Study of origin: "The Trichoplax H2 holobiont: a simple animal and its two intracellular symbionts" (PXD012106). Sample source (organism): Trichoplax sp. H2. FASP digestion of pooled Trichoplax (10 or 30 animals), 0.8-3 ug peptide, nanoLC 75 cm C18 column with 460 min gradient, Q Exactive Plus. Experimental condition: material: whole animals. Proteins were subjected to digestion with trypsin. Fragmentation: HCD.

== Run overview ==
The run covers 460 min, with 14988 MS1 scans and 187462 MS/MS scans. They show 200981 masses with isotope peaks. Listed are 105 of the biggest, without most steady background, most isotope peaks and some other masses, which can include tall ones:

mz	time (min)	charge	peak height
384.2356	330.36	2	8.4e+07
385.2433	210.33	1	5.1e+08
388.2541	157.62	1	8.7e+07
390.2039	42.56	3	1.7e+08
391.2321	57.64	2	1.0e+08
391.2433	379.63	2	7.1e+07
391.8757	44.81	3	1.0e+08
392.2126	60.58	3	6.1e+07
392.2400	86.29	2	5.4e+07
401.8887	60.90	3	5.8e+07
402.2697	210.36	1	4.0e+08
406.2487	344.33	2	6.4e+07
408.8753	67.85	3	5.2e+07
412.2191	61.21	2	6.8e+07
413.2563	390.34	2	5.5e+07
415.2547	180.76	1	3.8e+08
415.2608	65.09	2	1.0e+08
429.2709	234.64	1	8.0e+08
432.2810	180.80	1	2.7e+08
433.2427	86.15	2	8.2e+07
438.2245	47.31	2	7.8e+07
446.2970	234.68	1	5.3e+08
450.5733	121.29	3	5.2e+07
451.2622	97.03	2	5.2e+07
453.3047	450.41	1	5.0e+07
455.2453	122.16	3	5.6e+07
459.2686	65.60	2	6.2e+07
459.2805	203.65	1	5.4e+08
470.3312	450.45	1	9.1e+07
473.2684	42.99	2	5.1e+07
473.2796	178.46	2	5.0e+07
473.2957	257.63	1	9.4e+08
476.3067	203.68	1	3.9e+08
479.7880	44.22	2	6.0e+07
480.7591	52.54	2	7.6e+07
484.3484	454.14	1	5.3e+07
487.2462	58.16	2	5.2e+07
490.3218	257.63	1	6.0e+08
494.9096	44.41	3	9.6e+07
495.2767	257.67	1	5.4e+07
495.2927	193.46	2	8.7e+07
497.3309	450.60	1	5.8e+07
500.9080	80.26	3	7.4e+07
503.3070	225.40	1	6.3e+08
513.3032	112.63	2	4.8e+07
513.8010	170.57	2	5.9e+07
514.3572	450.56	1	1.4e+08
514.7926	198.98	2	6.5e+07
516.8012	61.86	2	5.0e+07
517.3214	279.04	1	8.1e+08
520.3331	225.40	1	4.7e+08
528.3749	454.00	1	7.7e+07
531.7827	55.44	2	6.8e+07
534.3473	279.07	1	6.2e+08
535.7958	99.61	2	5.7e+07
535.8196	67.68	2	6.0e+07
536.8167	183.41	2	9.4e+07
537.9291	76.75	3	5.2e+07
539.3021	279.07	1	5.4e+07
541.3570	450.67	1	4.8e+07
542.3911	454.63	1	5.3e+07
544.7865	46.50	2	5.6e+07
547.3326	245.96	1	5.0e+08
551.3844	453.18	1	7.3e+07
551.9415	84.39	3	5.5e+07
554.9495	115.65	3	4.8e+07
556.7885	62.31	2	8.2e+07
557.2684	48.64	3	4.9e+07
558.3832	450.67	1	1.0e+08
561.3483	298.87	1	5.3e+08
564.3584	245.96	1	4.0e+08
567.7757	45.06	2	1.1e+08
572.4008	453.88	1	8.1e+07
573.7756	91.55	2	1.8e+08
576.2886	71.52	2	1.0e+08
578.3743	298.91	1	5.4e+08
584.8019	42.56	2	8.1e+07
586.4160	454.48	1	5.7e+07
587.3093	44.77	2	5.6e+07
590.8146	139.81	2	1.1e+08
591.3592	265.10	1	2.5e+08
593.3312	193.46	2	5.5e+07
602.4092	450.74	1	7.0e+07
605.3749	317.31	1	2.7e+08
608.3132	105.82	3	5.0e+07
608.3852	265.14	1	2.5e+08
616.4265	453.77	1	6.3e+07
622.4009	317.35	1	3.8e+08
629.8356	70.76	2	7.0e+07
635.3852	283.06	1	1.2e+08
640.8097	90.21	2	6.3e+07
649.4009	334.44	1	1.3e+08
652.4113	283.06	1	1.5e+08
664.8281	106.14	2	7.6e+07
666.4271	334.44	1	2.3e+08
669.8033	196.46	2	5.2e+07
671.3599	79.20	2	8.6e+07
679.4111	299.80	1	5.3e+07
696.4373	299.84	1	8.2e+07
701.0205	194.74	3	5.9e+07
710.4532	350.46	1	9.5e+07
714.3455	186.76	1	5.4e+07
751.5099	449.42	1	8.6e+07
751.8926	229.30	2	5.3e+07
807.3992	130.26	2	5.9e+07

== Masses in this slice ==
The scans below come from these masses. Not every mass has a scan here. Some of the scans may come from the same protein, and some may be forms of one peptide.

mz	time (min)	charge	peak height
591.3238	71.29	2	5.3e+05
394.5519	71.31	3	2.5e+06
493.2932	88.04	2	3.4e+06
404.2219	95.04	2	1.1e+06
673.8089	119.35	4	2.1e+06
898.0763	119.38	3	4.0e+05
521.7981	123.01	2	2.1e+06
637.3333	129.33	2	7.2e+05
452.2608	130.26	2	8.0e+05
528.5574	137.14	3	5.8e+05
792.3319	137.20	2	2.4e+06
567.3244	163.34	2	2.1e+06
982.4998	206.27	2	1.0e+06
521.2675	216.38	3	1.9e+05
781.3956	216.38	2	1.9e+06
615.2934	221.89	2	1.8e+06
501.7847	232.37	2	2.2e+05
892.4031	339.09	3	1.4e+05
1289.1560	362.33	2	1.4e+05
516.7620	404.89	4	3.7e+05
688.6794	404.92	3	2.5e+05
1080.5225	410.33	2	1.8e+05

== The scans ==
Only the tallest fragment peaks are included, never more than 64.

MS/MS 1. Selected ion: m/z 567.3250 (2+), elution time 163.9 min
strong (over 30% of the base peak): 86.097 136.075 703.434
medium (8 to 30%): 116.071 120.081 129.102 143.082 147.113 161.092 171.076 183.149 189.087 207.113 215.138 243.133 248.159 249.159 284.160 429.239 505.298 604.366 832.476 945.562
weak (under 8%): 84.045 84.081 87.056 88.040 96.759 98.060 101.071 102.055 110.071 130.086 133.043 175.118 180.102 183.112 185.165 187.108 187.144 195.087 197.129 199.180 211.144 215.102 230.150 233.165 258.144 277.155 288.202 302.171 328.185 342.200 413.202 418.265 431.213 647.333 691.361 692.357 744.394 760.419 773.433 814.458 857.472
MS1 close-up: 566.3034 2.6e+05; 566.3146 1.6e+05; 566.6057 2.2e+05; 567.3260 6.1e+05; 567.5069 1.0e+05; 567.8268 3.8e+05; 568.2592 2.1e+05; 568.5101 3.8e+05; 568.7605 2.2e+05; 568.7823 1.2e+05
Matched peaks: y1 +K 147.113, y2 +T 248.159, y4 +GL 418.265, y5 +S 505.298, y6 +V 604.366, y7 +V 703.434, y8 +E 832.476, y9 +L 945.562, b2 +ST 189.087, b3 +L 302.171, b4 +E 431.213, y1-H2O 129.102, y1-NH3 130.086, y2-H2O 230.150, y8-H2O 814.458, b2-H2O 171.076, b3-H2O 284.160, b4-H2O 413.202, a2 161.092, int(VS) 187.108, int(TL-CO) 187.144, int(TL-H2O) 197.129, int(TL) 215.138, int(LE) 243.133, int(SGL) 258.144, int(EVV) 328.185, int(LEV) 342.200, imm. E-H2O 84.045, imm. K-NH3 84.081, imm. L/I 86.097, imm. E 102.055
Top hit: STLEVVSGLTK
Probability correct: 99%
Could also be: -
Source protein: Amine oxidase domain-containing protein (TRIADDRAFT_22982, B3RSB6, Trichoplax adhaerens)

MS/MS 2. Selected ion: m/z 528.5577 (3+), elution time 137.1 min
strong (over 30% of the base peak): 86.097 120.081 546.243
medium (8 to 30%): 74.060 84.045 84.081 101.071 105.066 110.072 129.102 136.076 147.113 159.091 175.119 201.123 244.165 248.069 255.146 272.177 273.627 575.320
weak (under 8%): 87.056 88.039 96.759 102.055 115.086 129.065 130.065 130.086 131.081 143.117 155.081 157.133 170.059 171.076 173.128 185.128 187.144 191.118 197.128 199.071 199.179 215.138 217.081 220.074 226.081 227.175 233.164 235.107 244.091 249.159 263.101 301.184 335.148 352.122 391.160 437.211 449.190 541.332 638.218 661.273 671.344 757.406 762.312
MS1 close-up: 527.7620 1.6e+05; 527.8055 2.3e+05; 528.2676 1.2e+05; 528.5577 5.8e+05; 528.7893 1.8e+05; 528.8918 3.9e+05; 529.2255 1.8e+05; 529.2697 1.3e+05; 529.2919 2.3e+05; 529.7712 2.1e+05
Matched peaks: y1 +R 175.119, y2 +C[Carbamidomethyl] 335.148, y3 +N 449.190, y4 +P 546.243, y4^2 273.627, y5 +D 661.273, y6 +T 762.312, b2 +SC[Carbamidomethyl] 248.069, b5 +FDQ 638.218, a2 220.074, int(FDQ) 391.160, imm. T 74.060, imm. Q-NH3 84.045, imm. L/I 86.097, imm. N 87.056, imm. D 88.039, imm. Q 101.071, imm. F 120.081
Top hit: SC[Carbamidomethyl]FDQLATDPNC[Carbamidomethyl]R
Probability correct: 99%
Could also be: -
Source protein: Delta(3,5)-Delta(2,4)-dienoyl-CoA isomerase, mitochondrial (TRIADDRAFT_19479, B3RJF0, Trichoplax adhaerens)

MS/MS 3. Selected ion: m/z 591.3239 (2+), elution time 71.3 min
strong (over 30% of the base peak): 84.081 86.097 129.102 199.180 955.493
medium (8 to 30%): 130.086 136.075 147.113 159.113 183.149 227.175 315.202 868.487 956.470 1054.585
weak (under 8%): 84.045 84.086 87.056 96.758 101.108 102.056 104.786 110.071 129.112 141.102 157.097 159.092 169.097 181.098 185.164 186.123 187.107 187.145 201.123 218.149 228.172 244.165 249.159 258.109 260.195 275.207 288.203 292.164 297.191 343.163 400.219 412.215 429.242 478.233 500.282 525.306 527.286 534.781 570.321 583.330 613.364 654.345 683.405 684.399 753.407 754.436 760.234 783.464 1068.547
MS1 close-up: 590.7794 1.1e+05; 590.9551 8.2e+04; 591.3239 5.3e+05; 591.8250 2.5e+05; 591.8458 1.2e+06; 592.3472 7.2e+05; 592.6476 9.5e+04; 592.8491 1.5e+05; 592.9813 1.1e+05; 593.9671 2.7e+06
Matched peaks: y1 +K 147.113, y2 +K 275.207, y4 +SY 525.306, y5 +E 654.345, y6 +V 753.407, y8^2 +SD 478.233, y9 +L 1068.547, y9^2 534.781, b2 +IL 227.175, b4 +SD 429.242, y1-H2O 129.102, y1-NH3 130.086, a2 199.180, int(LS) 201.123, int(YK) 292.164, imm. E-H2O 84.045, imm. K-NH3 84.081, imm. L/I 86.097, imm. K 101.108, imm. E 102.056, imm. Y 136.075
Top hit: ILSDVESYKK
Probability correct: 99%
Could also be: -
Source protein: Amine oxidase domain-containing protein (TRIADDRAFT_22982, B3RSB6, Trichoplax adhaerens)

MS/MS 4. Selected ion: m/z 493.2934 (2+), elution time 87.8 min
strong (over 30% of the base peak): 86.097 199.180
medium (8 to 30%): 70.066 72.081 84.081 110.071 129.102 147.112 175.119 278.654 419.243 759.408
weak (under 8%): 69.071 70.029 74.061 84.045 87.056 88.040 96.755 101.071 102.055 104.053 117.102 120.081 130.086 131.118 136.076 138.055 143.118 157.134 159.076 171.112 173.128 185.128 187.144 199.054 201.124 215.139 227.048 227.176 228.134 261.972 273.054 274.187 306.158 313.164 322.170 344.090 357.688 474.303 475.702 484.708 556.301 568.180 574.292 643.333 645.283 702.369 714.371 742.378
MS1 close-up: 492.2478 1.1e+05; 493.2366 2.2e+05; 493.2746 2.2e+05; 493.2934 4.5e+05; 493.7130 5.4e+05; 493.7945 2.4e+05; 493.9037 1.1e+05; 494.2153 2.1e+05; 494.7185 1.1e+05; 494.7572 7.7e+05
Matched peaks: y1 +R 175.119, y2 +V 274.187, y4 +SI 474.303, y7 +GNN 759.408, b2 +II 227.176, y7-NH3 742.378, a2 199.180, int(IG-CO) 143.118, int(IG) 171.112, int(SI-CO) 173.128, int(SI) 201.124, imm. V 72.081, imm. L/I 86.097, imm. N 87.056
Top hit: IIGNNSIVR
Probability correct: 95%
Could also be: -
Source protein: Delta(3,5)-Delta(2,4)-dienoyl-CoA isomerase, mitochondrial (TRIADDRAFT_19479, B3RJF0, Trichoplax adhaerens)

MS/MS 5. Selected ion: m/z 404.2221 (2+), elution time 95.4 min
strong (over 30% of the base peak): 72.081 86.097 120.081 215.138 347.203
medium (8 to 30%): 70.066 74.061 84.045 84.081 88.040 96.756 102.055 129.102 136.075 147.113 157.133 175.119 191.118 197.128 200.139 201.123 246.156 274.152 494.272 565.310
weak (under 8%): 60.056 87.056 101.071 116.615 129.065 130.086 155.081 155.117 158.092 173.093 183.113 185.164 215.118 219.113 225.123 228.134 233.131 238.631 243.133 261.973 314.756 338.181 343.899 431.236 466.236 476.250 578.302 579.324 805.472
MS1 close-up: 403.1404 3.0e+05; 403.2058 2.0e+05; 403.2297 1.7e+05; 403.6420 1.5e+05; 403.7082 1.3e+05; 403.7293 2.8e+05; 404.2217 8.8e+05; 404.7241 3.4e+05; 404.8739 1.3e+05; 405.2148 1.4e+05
Matched peaks: y1 +R 175.119, y2 +A 246.156, y3 +T 347.203, y4 +F 494.272, y5 +A 565.310, b2 +EL 243.133, y1-NH3 158.092, y4-H2O^2 238.631, y5-H2O^2 274.152, b2-H2O 225.123, a1 102.055, a2 215.138, int(TA-H2O) 155.081, int(TA) 173.093, int(AF-CO) 191.118, int(AF) 219.113, imm. T 74.061, imm. E-H2O 84.045, imm. L/I 86.097, imm. F 120.081
Top hit: ELAFTAR
Probability correct: 95%
Could also be: -
Source protein: Delta(3,5)-Delta(2,4)-dienoyl-CoA isomerase, mitochondrial (TRIADDRAFT_19479, B3RJF0, Trichoplax adhaerens)

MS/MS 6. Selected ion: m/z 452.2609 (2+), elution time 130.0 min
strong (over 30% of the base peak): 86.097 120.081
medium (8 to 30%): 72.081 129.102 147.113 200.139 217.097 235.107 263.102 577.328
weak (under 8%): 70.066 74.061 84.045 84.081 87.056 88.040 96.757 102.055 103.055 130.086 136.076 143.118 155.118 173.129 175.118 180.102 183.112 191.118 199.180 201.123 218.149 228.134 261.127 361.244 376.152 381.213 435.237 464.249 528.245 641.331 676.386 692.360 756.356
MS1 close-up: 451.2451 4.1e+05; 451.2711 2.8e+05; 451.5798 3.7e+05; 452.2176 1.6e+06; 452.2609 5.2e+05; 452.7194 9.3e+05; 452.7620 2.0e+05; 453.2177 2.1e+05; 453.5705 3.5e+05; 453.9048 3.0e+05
Matched peaks: y1 +K 147.113, y3 +LT 361.244, y6 +VSE 676.386, b2 +NL 228.134, y1-H2O 129.102, y1-NH3 130.086, a1 87.056, a2 200.139, imm. V 72.081, imm. T 74.061, imm. E-H2O 84.045, imm. K-NH3 84.081, imm. L/I 86.097, imm. E 102.055
Top hit: NLVSELTK
Probability correct: 95%
Could also be: -
Source protein: Amine oxidase domain-containing protein (TRIADDRAFT_22982, B3RSB6, Trichoplax adhaerens)

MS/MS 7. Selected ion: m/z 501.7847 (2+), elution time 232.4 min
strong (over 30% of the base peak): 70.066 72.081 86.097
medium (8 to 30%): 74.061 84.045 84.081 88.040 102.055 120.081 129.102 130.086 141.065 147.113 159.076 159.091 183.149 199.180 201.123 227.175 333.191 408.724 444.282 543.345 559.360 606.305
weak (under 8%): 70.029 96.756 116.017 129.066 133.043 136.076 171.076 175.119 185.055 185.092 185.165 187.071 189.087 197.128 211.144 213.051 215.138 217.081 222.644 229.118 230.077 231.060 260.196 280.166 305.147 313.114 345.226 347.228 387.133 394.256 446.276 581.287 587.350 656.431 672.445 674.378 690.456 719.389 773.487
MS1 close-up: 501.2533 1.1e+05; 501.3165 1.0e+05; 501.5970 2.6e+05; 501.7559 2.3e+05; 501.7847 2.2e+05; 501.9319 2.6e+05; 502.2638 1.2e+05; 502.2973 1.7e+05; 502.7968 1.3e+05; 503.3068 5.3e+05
Matched peaks: y1 +K 147.113, y2 +W 333.191, y3 +L 446.276, y4 +L 559.360, y5 +I 672.445, y6 +T 773.487, b2 +DN 230.077, y1-H2O 129.102, y1-NH3 130.086, b2-NH3 213.051, b3-H2O 313.114, a1 88.040, imm. T 74.061, imm. K-NH3 84.081, imm. L/I 86.097, imm. W 159.091
Top hit: DNTILLWK
Probability correct: 99%
Could also be: -
Source protein: Uncharacterized protein (TRIADDRAFT_63428, B3SAR2, Trichoplax adhaerens)

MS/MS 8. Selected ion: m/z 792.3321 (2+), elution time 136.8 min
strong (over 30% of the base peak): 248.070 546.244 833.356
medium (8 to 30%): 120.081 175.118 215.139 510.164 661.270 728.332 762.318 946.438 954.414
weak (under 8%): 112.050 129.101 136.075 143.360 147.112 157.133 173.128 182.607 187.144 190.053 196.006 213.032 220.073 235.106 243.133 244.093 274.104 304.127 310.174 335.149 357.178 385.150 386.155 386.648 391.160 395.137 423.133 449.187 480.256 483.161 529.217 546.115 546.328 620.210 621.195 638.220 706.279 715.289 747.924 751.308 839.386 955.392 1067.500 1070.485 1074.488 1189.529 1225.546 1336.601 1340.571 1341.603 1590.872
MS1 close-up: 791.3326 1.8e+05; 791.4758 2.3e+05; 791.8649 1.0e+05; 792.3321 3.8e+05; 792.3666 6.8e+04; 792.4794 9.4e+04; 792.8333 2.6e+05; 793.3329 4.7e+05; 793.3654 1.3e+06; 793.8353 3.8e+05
Same neutral mass as scan 2, at another charge and at about the same time. The peaks in common include that scan's b2, b5, y1, y2, y3, y4, y5 and y6.
Matched peaks: y1 +R 175.118, y2 +C[Carbamidomethyl] 335.149, y3 +N 449.187, y4 +P 546.244, y5 +D 661.270, y6 +T 762.318, y7 +A 833.356, y8 +L 946.438, y9 +Q 1074.488, y10 +D 1189.529, y11 +F 1336.601, b2 +SC[Carbamidomethyl] 248.070, b3 +F 395.137, b4 +D 510.164, b5 +Q 638.220, b6 +L 751.308, y4-NH3 529.217, b5-H2O 620.210, b5-NH3 621.195, a2 220.073, int(DQ) 244.093, int(DQL) 357.178, int(FDQ) 391.160, int(C[Carbamidomethyl]FD) 423.133, imm. F 120.081
Top hit: SC[Carbamidomethyl]FDQLATDPNC[Carbamidomethyl]R
Probability correct: 99%
Could also be: -
Source protein: Delta(3,5)-Delta(2,4)-dienoyl-CoA isomerase, mitochondrial (TRIADDRAFT_19479, B3RJF0, Trichoplax adhaerens)

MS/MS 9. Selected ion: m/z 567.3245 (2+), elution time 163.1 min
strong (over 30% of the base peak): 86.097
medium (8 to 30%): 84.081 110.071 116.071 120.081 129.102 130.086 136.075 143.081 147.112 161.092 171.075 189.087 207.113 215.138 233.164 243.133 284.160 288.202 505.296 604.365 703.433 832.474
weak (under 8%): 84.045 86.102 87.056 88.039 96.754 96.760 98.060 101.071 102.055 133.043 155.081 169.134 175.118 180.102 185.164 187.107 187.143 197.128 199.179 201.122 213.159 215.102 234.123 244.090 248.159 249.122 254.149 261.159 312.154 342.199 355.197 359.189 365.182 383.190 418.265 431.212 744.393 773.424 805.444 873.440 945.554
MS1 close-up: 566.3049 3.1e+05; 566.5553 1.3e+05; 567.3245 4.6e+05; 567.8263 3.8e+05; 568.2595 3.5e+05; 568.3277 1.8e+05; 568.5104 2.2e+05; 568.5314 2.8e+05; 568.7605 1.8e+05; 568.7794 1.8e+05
The same precursor as scan 1. The peaks in common include that scan's y1, y2, y4, y5, y6, y7, y8 and y9.
Matched peaks: y1 +K 147.112, y2 +T 248.159, y4 +GL 418.265, y5 +S 505.296, y6 +V 604.365, y7 +V 703.433, y8 +E 832.474, y9 +L 945.554, b2 +ST 189.087, b4 +LE 431.212, y1-H2O 129.102, y1-NH3 130.086, b2-H2O 171.075, b3-H2O 284.160, a2 161.092, int(VS) 187.107, int(TL-CO) 187.143, int(TL-H2O) 197.128, int(TL) 215.138, int(LE) 243.133, int(LEV) 342.199, int(SGLT) 359.189, imm. E-H2O 84.045, imm. K-NH3 84.081, imm. L/I 86.097, imm. E 102.055
Top hit: STLEVVSGLTK
Probability correct: 99%
Could also be: -
Source protein: Amine oxidase domain-containing protein (TRIADDRAFT_22982, B3RSB6, Trichoplax adhaerens)

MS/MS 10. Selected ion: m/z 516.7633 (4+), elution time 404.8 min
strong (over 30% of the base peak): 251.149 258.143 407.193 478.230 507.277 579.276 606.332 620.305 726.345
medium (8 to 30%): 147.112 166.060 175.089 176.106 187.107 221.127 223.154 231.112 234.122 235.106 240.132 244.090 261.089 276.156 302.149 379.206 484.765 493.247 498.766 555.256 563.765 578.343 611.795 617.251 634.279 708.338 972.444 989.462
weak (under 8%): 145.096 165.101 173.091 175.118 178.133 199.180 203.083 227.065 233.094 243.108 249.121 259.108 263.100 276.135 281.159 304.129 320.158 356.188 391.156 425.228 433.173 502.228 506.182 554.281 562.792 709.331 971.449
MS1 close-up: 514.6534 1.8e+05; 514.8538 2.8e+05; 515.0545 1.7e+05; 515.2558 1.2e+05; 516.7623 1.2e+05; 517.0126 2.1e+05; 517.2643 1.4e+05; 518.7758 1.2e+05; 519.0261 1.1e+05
Matched peaks: y1 +K 147.112, y2 +E 276.156, y3 +M 407.193, y4 +A 478.230, y5 +T 579.276, y6 +F 726.345, b2 +LH 251.149, b3 +Q 379.206, b4 +N 493.247, b5 +I 606.332, b7^2 +KD 425.228, b8^2 +F 498.766, b9^2 +Q 562.792, b10^2 +D 620.305, y2-H2O 258.143, y6-H2O 708.338, b9-NH3^2 554.281, b10-NH3^2 611.795, a2 223.154, int(TA-CO) 145.096, int(TA) 173.091, int(AM-CO) 175.089, int(AM) 203.083, int(FT-CO) 221.127, int(FT-H2O) 231.112, int(ME-CO) 233.094, int(DF-CO) 235.106, int(QN) 243.108, int(QD) 244.090, int(FT) 249.121, int(ME) 261.089, int(DF) 263.100, int(FTA-H2O) 302.149, int(TAM) 304.129, int(FTA) 320.158, int(QNI) 356.188, int(DFQ) 391.156, int(TAME) 433.173, int(DFQD) 506.182
Top hit: LHQNIKDFQDVFTAMEK
Probability correct: 99%
Could also be: -
Source protein: Delta(3,5)-Delta(2,4)-dienoyl-CoA isomerase, mitochondrial (TRIADDRAFT_19479, B3RJF0, Trichoplax adhaerens)

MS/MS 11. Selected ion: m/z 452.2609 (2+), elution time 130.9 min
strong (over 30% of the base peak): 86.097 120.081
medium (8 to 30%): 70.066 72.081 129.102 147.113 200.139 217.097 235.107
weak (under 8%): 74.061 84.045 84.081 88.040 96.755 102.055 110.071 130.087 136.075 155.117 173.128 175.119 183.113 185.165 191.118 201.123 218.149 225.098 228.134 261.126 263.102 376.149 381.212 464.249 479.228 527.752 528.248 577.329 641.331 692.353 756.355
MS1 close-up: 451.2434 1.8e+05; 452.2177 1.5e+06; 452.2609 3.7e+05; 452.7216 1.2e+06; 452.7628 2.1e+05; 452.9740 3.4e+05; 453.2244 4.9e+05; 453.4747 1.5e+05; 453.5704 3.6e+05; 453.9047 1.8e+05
Matched peaks: y1 +K 147.113, y5 577.329, b2 +NL 228.134, y1-H2O 129.102, y1-NH3 130.087, a2 200.139, imm. V 72.081, imm. T 74.061, imm. E-H2O 84.045, imm. K-NH3 84.081, imm. L/I 86.097, imm. E 102.055
Top hit: NLVSELTK
Probability correct: 90%
Could also be: -
Source protein: Amine oxidase domain-containing protein (TRIADDRAFT_22982, B3RSB6, Trichoplax adhaerens)

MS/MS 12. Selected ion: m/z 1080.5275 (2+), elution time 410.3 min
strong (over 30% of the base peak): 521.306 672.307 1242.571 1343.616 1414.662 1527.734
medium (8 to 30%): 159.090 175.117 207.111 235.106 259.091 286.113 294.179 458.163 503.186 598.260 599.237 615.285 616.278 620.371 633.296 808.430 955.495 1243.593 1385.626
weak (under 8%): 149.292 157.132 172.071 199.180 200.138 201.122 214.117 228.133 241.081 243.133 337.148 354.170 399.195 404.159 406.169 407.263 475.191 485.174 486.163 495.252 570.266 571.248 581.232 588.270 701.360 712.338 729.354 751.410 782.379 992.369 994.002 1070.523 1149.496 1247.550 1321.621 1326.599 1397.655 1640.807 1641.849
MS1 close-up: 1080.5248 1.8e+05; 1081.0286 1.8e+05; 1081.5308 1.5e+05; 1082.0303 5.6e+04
Matched peaks: y2 +FK 294.179, y3 +L 407.263, y4 +N 521.306, y5 +V 620.371, y6 +M 751.410, y7 +G 808.430, y8 +F 955.495, y9 +D 1070.523, y11 +GD 1242.571, y12 +T 1343.616, y12^2 672.307, y13 +A 1414.662, y14 +L 1527.734, y15 +L 1640.807, b2 +SF 235.106, b4 +NG 406.169, b6 +NL 633.296, y12-NH3 1326.599, b5-NH3 503.186, b6-H2O 615.285, b7-NH3 729.354, a2 207.111, int(NG) 172.071, int(NL-CO) 200.138, int(VN) 214.117, int(NL) 228.133, int(NGN) 286.113, int(NGNL) 399.195
Top hit: SFNGNLLATGDDFGMVNLFK
Probability correct: 99%
Could also be: -
Source protein: Uncharacterized protein (TRIADDRAFT_63428, B3SAR2, Trichoplax adhaerens)

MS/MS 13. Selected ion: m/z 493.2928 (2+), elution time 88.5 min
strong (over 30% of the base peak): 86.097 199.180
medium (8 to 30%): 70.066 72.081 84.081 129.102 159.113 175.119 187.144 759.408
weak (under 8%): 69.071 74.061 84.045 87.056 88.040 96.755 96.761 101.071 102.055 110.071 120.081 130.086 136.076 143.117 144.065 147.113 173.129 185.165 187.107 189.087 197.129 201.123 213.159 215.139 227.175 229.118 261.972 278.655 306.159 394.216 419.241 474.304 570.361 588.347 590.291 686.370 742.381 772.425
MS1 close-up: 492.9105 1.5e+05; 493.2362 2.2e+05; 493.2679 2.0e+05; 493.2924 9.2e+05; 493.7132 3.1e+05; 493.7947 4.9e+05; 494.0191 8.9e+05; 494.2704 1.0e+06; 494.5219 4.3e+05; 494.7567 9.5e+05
The same precursor as scan 4. Shared peaks include scan 4's b2, y1, y4 and y7.
Matched peaks: y1 +R 175.119, y4 +SIV 474.304, y5 +N 588.347, y7 +GN 759.408, b2 +II 227.175, y7-NH3 742.381, a2 199.180, int(SI-CO) 173.129, int(IV-CO) 185.165, int(SI) 201.123, int(IV) 213.159, imm. V 72.081, imm. L/I 86.097, imm. N 87.056
Top hit: IIGNNSIVR
Probability correct: 99%
Could also be: -
Source protein: Delta(3,5)-Delta(2,4)-dienoyl-CoA isomerase, mitochondrial (TRIADDRAFT_19479, B3RJF0, Trichoplax adhaerens)

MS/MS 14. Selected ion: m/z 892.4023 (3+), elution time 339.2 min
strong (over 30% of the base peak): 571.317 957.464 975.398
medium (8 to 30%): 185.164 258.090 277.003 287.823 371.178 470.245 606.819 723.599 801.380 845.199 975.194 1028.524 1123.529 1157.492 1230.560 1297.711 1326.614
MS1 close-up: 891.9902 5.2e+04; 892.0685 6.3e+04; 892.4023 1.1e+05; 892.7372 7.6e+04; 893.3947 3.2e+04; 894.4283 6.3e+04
Matched peaks: y6 801.380, y8 +GV 957.464, y11 +SDA 1230.560, b9 975.398, int(PC[Carbamidomethyl]) 258.090, int(PC[Carbamidomethyl]IV) 470.245
Top hit: GGESHC[Carbamidomethyl]IYAPC[Carbamidomethyl]IVSDAGVYNTFEK isolated at M+1
Probability correct: 60%
Could also be: none of these [40%]
Source protein: Amine oxidase domain-containing protein (TRIADDRAFT_22982, B3RSB6, Trichoplax adhaerens), if the peptide is right

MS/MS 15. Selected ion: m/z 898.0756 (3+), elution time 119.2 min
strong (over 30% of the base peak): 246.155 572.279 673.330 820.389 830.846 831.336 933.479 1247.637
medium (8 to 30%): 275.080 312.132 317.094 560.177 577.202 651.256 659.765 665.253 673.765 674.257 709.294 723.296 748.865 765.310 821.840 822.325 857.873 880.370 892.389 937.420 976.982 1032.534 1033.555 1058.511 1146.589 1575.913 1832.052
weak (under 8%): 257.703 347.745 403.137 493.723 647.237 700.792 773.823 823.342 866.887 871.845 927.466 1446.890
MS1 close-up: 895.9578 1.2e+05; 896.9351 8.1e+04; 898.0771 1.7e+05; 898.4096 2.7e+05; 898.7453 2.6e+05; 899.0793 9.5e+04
Matched peaks: y2 +AR 246.155, y5 +PND 572.279, y6 +T 673.330, y7 +F 820.389, y8 +L 933.479, y9 +V 1032.534, y10 +N 1146.589, y11 +T 1247.637, y18^2 976.982, y19^2 +Y 1058.511, b5 577.202, b12^2 673.765, b13^2 +V 723.296, b14^2 +T 773.823, b15^2 +N 830.846, b16^2 +V 880.370, b3-H2O 317.094, b5-NH3 560.177, b12-NH3^2 665.253, b14-NH3^2 765.310, b15-H2O^2 821.840, b15-NH3^2 822.325, p-NH3^3 892.389, int(C[Carbamidomethyl]N) 275.080, int(HSS) 312.132, int(C[Carbamidomethyl]NQ) 403.137
Top hit: SSC[Carbamidomethyl]NQYTGHSSHVTNVLFTPNDAR
Probability correct: 90%
Could also be: -
Source protein: Uncharacterized protein (TRIADDRAFT_63428, B3SAR2, Trichoplax adhaerens)

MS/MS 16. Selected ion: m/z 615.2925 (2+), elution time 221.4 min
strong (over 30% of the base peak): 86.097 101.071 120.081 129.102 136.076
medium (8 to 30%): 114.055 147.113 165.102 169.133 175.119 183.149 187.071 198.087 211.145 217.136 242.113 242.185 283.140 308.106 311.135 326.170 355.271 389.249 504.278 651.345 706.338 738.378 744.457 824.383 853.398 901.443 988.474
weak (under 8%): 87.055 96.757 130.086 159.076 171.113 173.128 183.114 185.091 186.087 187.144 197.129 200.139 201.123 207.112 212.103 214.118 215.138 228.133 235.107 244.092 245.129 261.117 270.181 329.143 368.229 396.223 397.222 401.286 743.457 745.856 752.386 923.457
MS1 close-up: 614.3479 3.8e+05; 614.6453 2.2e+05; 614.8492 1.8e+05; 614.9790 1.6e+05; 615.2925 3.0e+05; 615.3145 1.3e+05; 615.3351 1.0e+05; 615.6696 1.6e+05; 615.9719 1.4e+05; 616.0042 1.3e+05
Matched peaks: y1 +R 175.119, y3 +TL 389.249, y4 +D 504.278, y5 +F 651.345, y6 +S 738.378, y7 +Y 901.443, y8 +S 988.474, b1 +[Acetyl]-A 114.055, b2 +Q 242.113, b3 +S 329.143, b3-H2O 311.135, a2 214.118, int(TL-CO) 187.144, int(TL-H2O) 197.129, int(SF-CO) 207.112, int(TL) 215.138, int(SF) 235.107, imm. L/I 86.097, imm. Q 101.071, imm. F 120.081, imm. Y 136.076
Top hit: [Acetyl]-AQSYSFDTLR
Probability correct: 99%
Could also be: -
Source protein: Delta(3,5)-Delta(2,4)-dienoyl-CoA isomerase, mitochondrial (TRIADDRAFT_19479, B3RJF0, Trichoplax adhaerens)

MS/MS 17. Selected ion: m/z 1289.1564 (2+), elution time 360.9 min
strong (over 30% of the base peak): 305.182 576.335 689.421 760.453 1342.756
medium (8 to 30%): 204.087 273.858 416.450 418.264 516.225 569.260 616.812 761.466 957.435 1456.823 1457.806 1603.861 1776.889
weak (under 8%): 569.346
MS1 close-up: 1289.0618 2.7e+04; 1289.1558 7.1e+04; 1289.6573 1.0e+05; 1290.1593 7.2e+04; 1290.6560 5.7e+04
Matched peaks: y3 +TGK 305.182, y4 +I 418.264, y6 +GT 576.335, y7 +I 689.421, y8 +A 760.453, y14 1342.756, y15 +N 1456.823, y16 +F 1603.861, b5 516.225, b6-H2O 569.260, b10-NH3 957.435
Top hit: SIEEGAQSATFNPSGDLIAIGTITGK
Probability correct: 90%
Could also be: -
Source protein: Uncharacterized protein (TRIADDRAFT_63428, B3SAR2, Trichoplax adhaerens)

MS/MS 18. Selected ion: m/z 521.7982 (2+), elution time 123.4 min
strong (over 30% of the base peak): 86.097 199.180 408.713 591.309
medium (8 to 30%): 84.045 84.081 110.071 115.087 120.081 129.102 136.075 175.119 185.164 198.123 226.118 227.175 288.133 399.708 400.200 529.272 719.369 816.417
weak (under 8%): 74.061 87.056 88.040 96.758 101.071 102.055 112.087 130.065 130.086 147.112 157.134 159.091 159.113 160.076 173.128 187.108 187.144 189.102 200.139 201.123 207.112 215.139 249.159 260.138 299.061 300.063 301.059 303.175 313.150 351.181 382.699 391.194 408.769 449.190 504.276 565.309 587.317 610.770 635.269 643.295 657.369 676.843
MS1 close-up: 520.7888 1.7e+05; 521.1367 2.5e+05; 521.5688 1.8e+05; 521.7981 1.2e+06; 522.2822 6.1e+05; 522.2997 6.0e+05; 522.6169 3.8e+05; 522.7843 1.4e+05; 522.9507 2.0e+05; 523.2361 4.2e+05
Matched peaks: y1 +R 175.119, y3 +TD 391.194, y4 +I 504.276, y5 +S 591.309, y6 +Q 719.369, y7 +P 816.417, y7^2 408.713, b2 +LL 227.175, y6-H2O^2 351.181, y7-H2O^2 399.708, y7-NH3^2 400.200, a2 199.180, int(SI-CO) 173.128, int(IT-CO) 187.144, int(PQ-CO) 198.123, int(SI) 201.123, int(IT) 215.139, int(PQ) 226.118, int(PQS) 313.150, imm. T 74.061, imm. Q-NH3 84.045, imm. L/I 86.097, imm. D 88.040, imm. Q 101.071, imm. R-NH3 112.087
Top hit: LLPQSITDR
Probability correct: 99%
Could also be: -
Source protein: Amine oxidase domain-containing protein (TRIADDRAFT_22982, B3RSB6, Trichoplax adhaerens)

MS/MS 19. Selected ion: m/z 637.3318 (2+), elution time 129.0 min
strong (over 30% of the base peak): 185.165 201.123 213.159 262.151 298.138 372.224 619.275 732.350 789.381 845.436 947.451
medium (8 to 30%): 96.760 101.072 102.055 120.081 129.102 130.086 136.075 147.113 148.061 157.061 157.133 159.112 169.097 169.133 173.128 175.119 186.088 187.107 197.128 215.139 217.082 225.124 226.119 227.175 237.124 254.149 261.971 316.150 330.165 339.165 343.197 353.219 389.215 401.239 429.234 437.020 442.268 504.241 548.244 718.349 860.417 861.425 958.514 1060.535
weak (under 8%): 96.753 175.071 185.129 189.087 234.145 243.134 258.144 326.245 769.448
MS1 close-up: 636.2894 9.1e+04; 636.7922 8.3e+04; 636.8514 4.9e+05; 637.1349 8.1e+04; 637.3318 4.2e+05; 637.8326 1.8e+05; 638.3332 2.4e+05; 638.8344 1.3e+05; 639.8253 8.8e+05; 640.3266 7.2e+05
Matched peaks: y1 +K 147.113, y3 +NQ 389.215, y4 +D 504.241, y5 +D 619.275, y6 +L 732.350, y7 +L 845.436, y8 +I 958.514, b2 +VS 187.107, b3 +E 316.150, b4 +I 429.234, y1-H2O 129.102, y1-NH3 130.086, y2-NH3 258.144, b2-H2O 169.097, b3-H2O 298.138, a2 159.112, a4 401.239, int(SEI) 330.165, imm. Q 101.072, imm. E 102.055
Top hit: VSEILLDDNQK
Probability correct: 90%
Could also be: -
Source protein: Amine oxidase domain-containing protein (TRIADDRAFT_22982, B3RSB6, Trichoplax adhaerens)
Apparently also in the isolation window: IVLSAAVANGDSR, charge 2, m/z 636.85; its peaks: y1 175.119, b2 213.159, y2 262.151, b3 326.245, y5 548.244, y7 718.349, y8 789.381, y9 860.417, y10 947.451, y11 1060.535

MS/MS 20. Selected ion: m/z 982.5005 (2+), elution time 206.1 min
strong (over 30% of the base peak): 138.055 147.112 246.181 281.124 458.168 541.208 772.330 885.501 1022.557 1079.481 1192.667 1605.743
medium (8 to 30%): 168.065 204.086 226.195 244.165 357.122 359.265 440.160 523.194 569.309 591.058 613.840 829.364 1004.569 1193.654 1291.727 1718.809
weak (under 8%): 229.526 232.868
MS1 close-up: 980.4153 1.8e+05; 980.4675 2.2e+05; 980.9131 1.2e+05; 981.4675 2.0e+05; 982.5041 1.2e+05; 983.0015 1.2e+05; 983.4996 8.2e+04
Matched peaks: no ion series assigned
Top hit: unidentified

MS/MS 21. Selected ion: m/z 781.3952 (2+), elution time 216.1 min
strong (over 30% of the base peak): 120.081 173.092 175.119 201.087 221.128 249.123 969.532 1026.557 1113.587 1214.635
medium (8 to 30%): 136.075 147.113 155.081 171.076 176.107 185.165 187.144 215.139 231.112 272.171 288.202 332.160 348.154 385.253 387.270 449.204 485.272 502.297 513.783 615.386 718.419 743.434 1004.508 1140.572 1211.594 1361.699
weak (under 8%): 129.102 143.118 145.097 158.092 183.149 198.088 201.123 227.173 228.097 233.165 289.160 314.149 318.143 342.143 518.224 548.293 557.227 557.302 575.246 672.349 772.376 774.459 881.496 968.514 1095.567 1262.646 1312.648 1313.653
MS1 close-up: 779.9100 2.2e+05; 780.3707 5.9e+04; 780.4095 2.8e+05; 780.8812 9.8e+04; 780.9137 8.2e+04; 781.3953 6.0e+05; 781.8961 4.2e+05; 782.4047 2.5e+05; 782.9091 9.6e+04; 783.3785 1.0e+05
Matched peaks: y1 +R 175.119, y2 +L 288.202, y3 +V 387.270, y4 +D 502.297, y5 +L 615.386, y6 +Q 743.434, y8 +PE 969.532, y8^2 485.272, y9 +G 1026.557, y9^2 513.783, y10 +S 1113.587, y10^2 557.302, y11 +T 1214.635, y12 +F 1361.699, b2 +AE 201.087, b3 +F 348.154, b4 +T 449.204, y1-NH3 158.092, y10-H2O 1095.567, y10-H2O^2 548.293, y12-H2O^2 672.349, b5-H2O 518.224, b6-H2O 575.246, a2 173.092, int(GP) 155.081, int(FT-CO) 221.128, int(FT-H2O) 231.112, int(FT) 249.123, imm. F 120.081
Top hit: AEFTSGPEQLDVLR
Probability correct: 99%
Could also be: -
Source protein: Uncharacterized protein (TRIADDRAFT_63428, B3SAR2, Trichoplax adhaerens)

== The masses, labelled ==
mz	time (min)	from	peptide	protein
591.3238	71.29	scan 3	ILSDVESYKK	Amine oxidase domain-containing protein (B3RSB6)
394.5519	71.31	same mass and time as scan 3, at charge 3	ILSDVESYKK	Amine oxidase domain-containing protein (B3RSB6)
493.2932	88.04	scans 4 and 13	IIGNNSIVR	Delta(3,5)-Delta(2,4)-dienoyl-CoA isomerase, mitochondrial (B3RJF0)
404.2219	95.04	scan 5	ELAFTAR	Delta(3,5)-Delta(2,4)-dienoyl-CoA isomerase, mitochondrial (B3RJF0)
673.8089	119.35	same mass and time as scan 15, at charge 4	SSC[Carbamidomethyl]NQYTGHSSHVTNVLFTPNDAR	Uncharacterized protein (B3SAR2)
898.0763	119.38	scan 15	SSC[Carbamidomethyl]NQYTGHSSHVTNVLFTPNDAR	Uncharacterized protein (B3SAR2)
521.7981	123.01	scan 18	LLPQSITDR	Amine oxidase domain-containing protein (B3RSB6)
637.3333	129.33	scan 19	VSEILLDDNQK	Amine oxidase domain-containing protein (B3RSB6)
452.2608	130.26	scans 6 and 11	NLVSELTK	Amine oxidase domain-containing protein (B3RSB6)
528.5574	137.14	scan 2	SC[Carbamidomethyl]FDQLATDPNC[Carbamidomethyl]R	Delta(3,5)-Delta(2,4)-dienoyl-CoA isomerase, mitochondrial (B3RJF0)
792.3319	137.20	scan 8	SC[Carbamidomethyl]FDQLATDPNC[Carbamidomethyl]R	Delta(3,5)-Delta(2,4)-dienoyl-CoA isomerase, mitochondrial (B3RJF0)
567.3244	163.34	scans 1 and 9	STLEVVSGLTK	Amine oxidase domain-containing protein (B3RSB6)
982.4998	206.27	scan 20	unknown	-
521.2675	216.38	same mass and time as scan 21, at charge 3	AEFTSGPEQLDVLR	Uncharacterized protein (B3SAR2)
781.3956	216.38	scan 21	AEFTSGPEQLDVLR	Uncharacterized protein (B3SAR2)
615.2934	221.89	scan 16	[Acetyl]-AQSYSFDTLR	Delta(3,5)-Delta(2,4)-dienoyl-CoA isomerase, mitochondrial (B3RJF0)
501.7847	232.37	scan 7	DNTILLWK	Uncharacterized protein (B3SAR2)
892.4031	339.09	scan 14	GGESHC[Carbamidomethyl]IYAPC[Carbamidomethyl]IVSDAGVYNTFEK isolated at M+1 (uncertain)	Amine oxidase domain-containing protein (B3RSB6), if the peptide is right
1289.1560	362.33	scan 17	SIEEGAQSATFNPSGDLIAIGTITGK	Uncharacterized protein (B3SAR2)
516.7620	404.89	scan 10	LHQNIKDFQDVFTAMEK	Delta(3,5)-Delta(2,4)-dienoyl-CoA isomerase, mitochondrial (B3RJF0)
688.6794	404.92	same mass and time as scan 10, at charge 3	LHQNIKDFQDVFTAMEK	Delta(3,5)-Delta(2,4)-dienoyl-CoA isomerase, mitochondrial (B3RJF0)
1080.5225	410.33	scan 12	SFNGNLLATGDDFGMVNLFK	Uncharacterized protein (B3SAR2)

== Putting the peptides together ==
- Scans 1, 3, 6, 9, 11, 18 and 19: 5 peptides of Amine oxidase domain-containing protein (TRIADDRAFT_22982, B3RSB6, Trichoplax adhaerens). These scans cover residues 117-126, 189-199, 268-278, 311-319 and 540-547 of its 551 residues. Scan 14 may belong here too.
- Scans 2, 4, 5, 8, 10, 13 and 16: 5 peptides of Delta(3,5)-Delta(2,4)-dienoyl-CoA isomerase, mitochondrial (TRIADDRAFT_19479, B3RJF0, Trichoplax adhaerens). These scans cover residues 2-11, 43-55, 95-111 and 168-183 of its 278 residues.
- Scans 7, 12, 15, 17 and 21: 5 peptides of Uncharacterized protein (TRIADDRAFT_63428, B3SAR2, Trichoplax adhaerens). These scans cover residues 498-523, 536-549, 664-683, 691-714 and 722-729 of its 735 residues.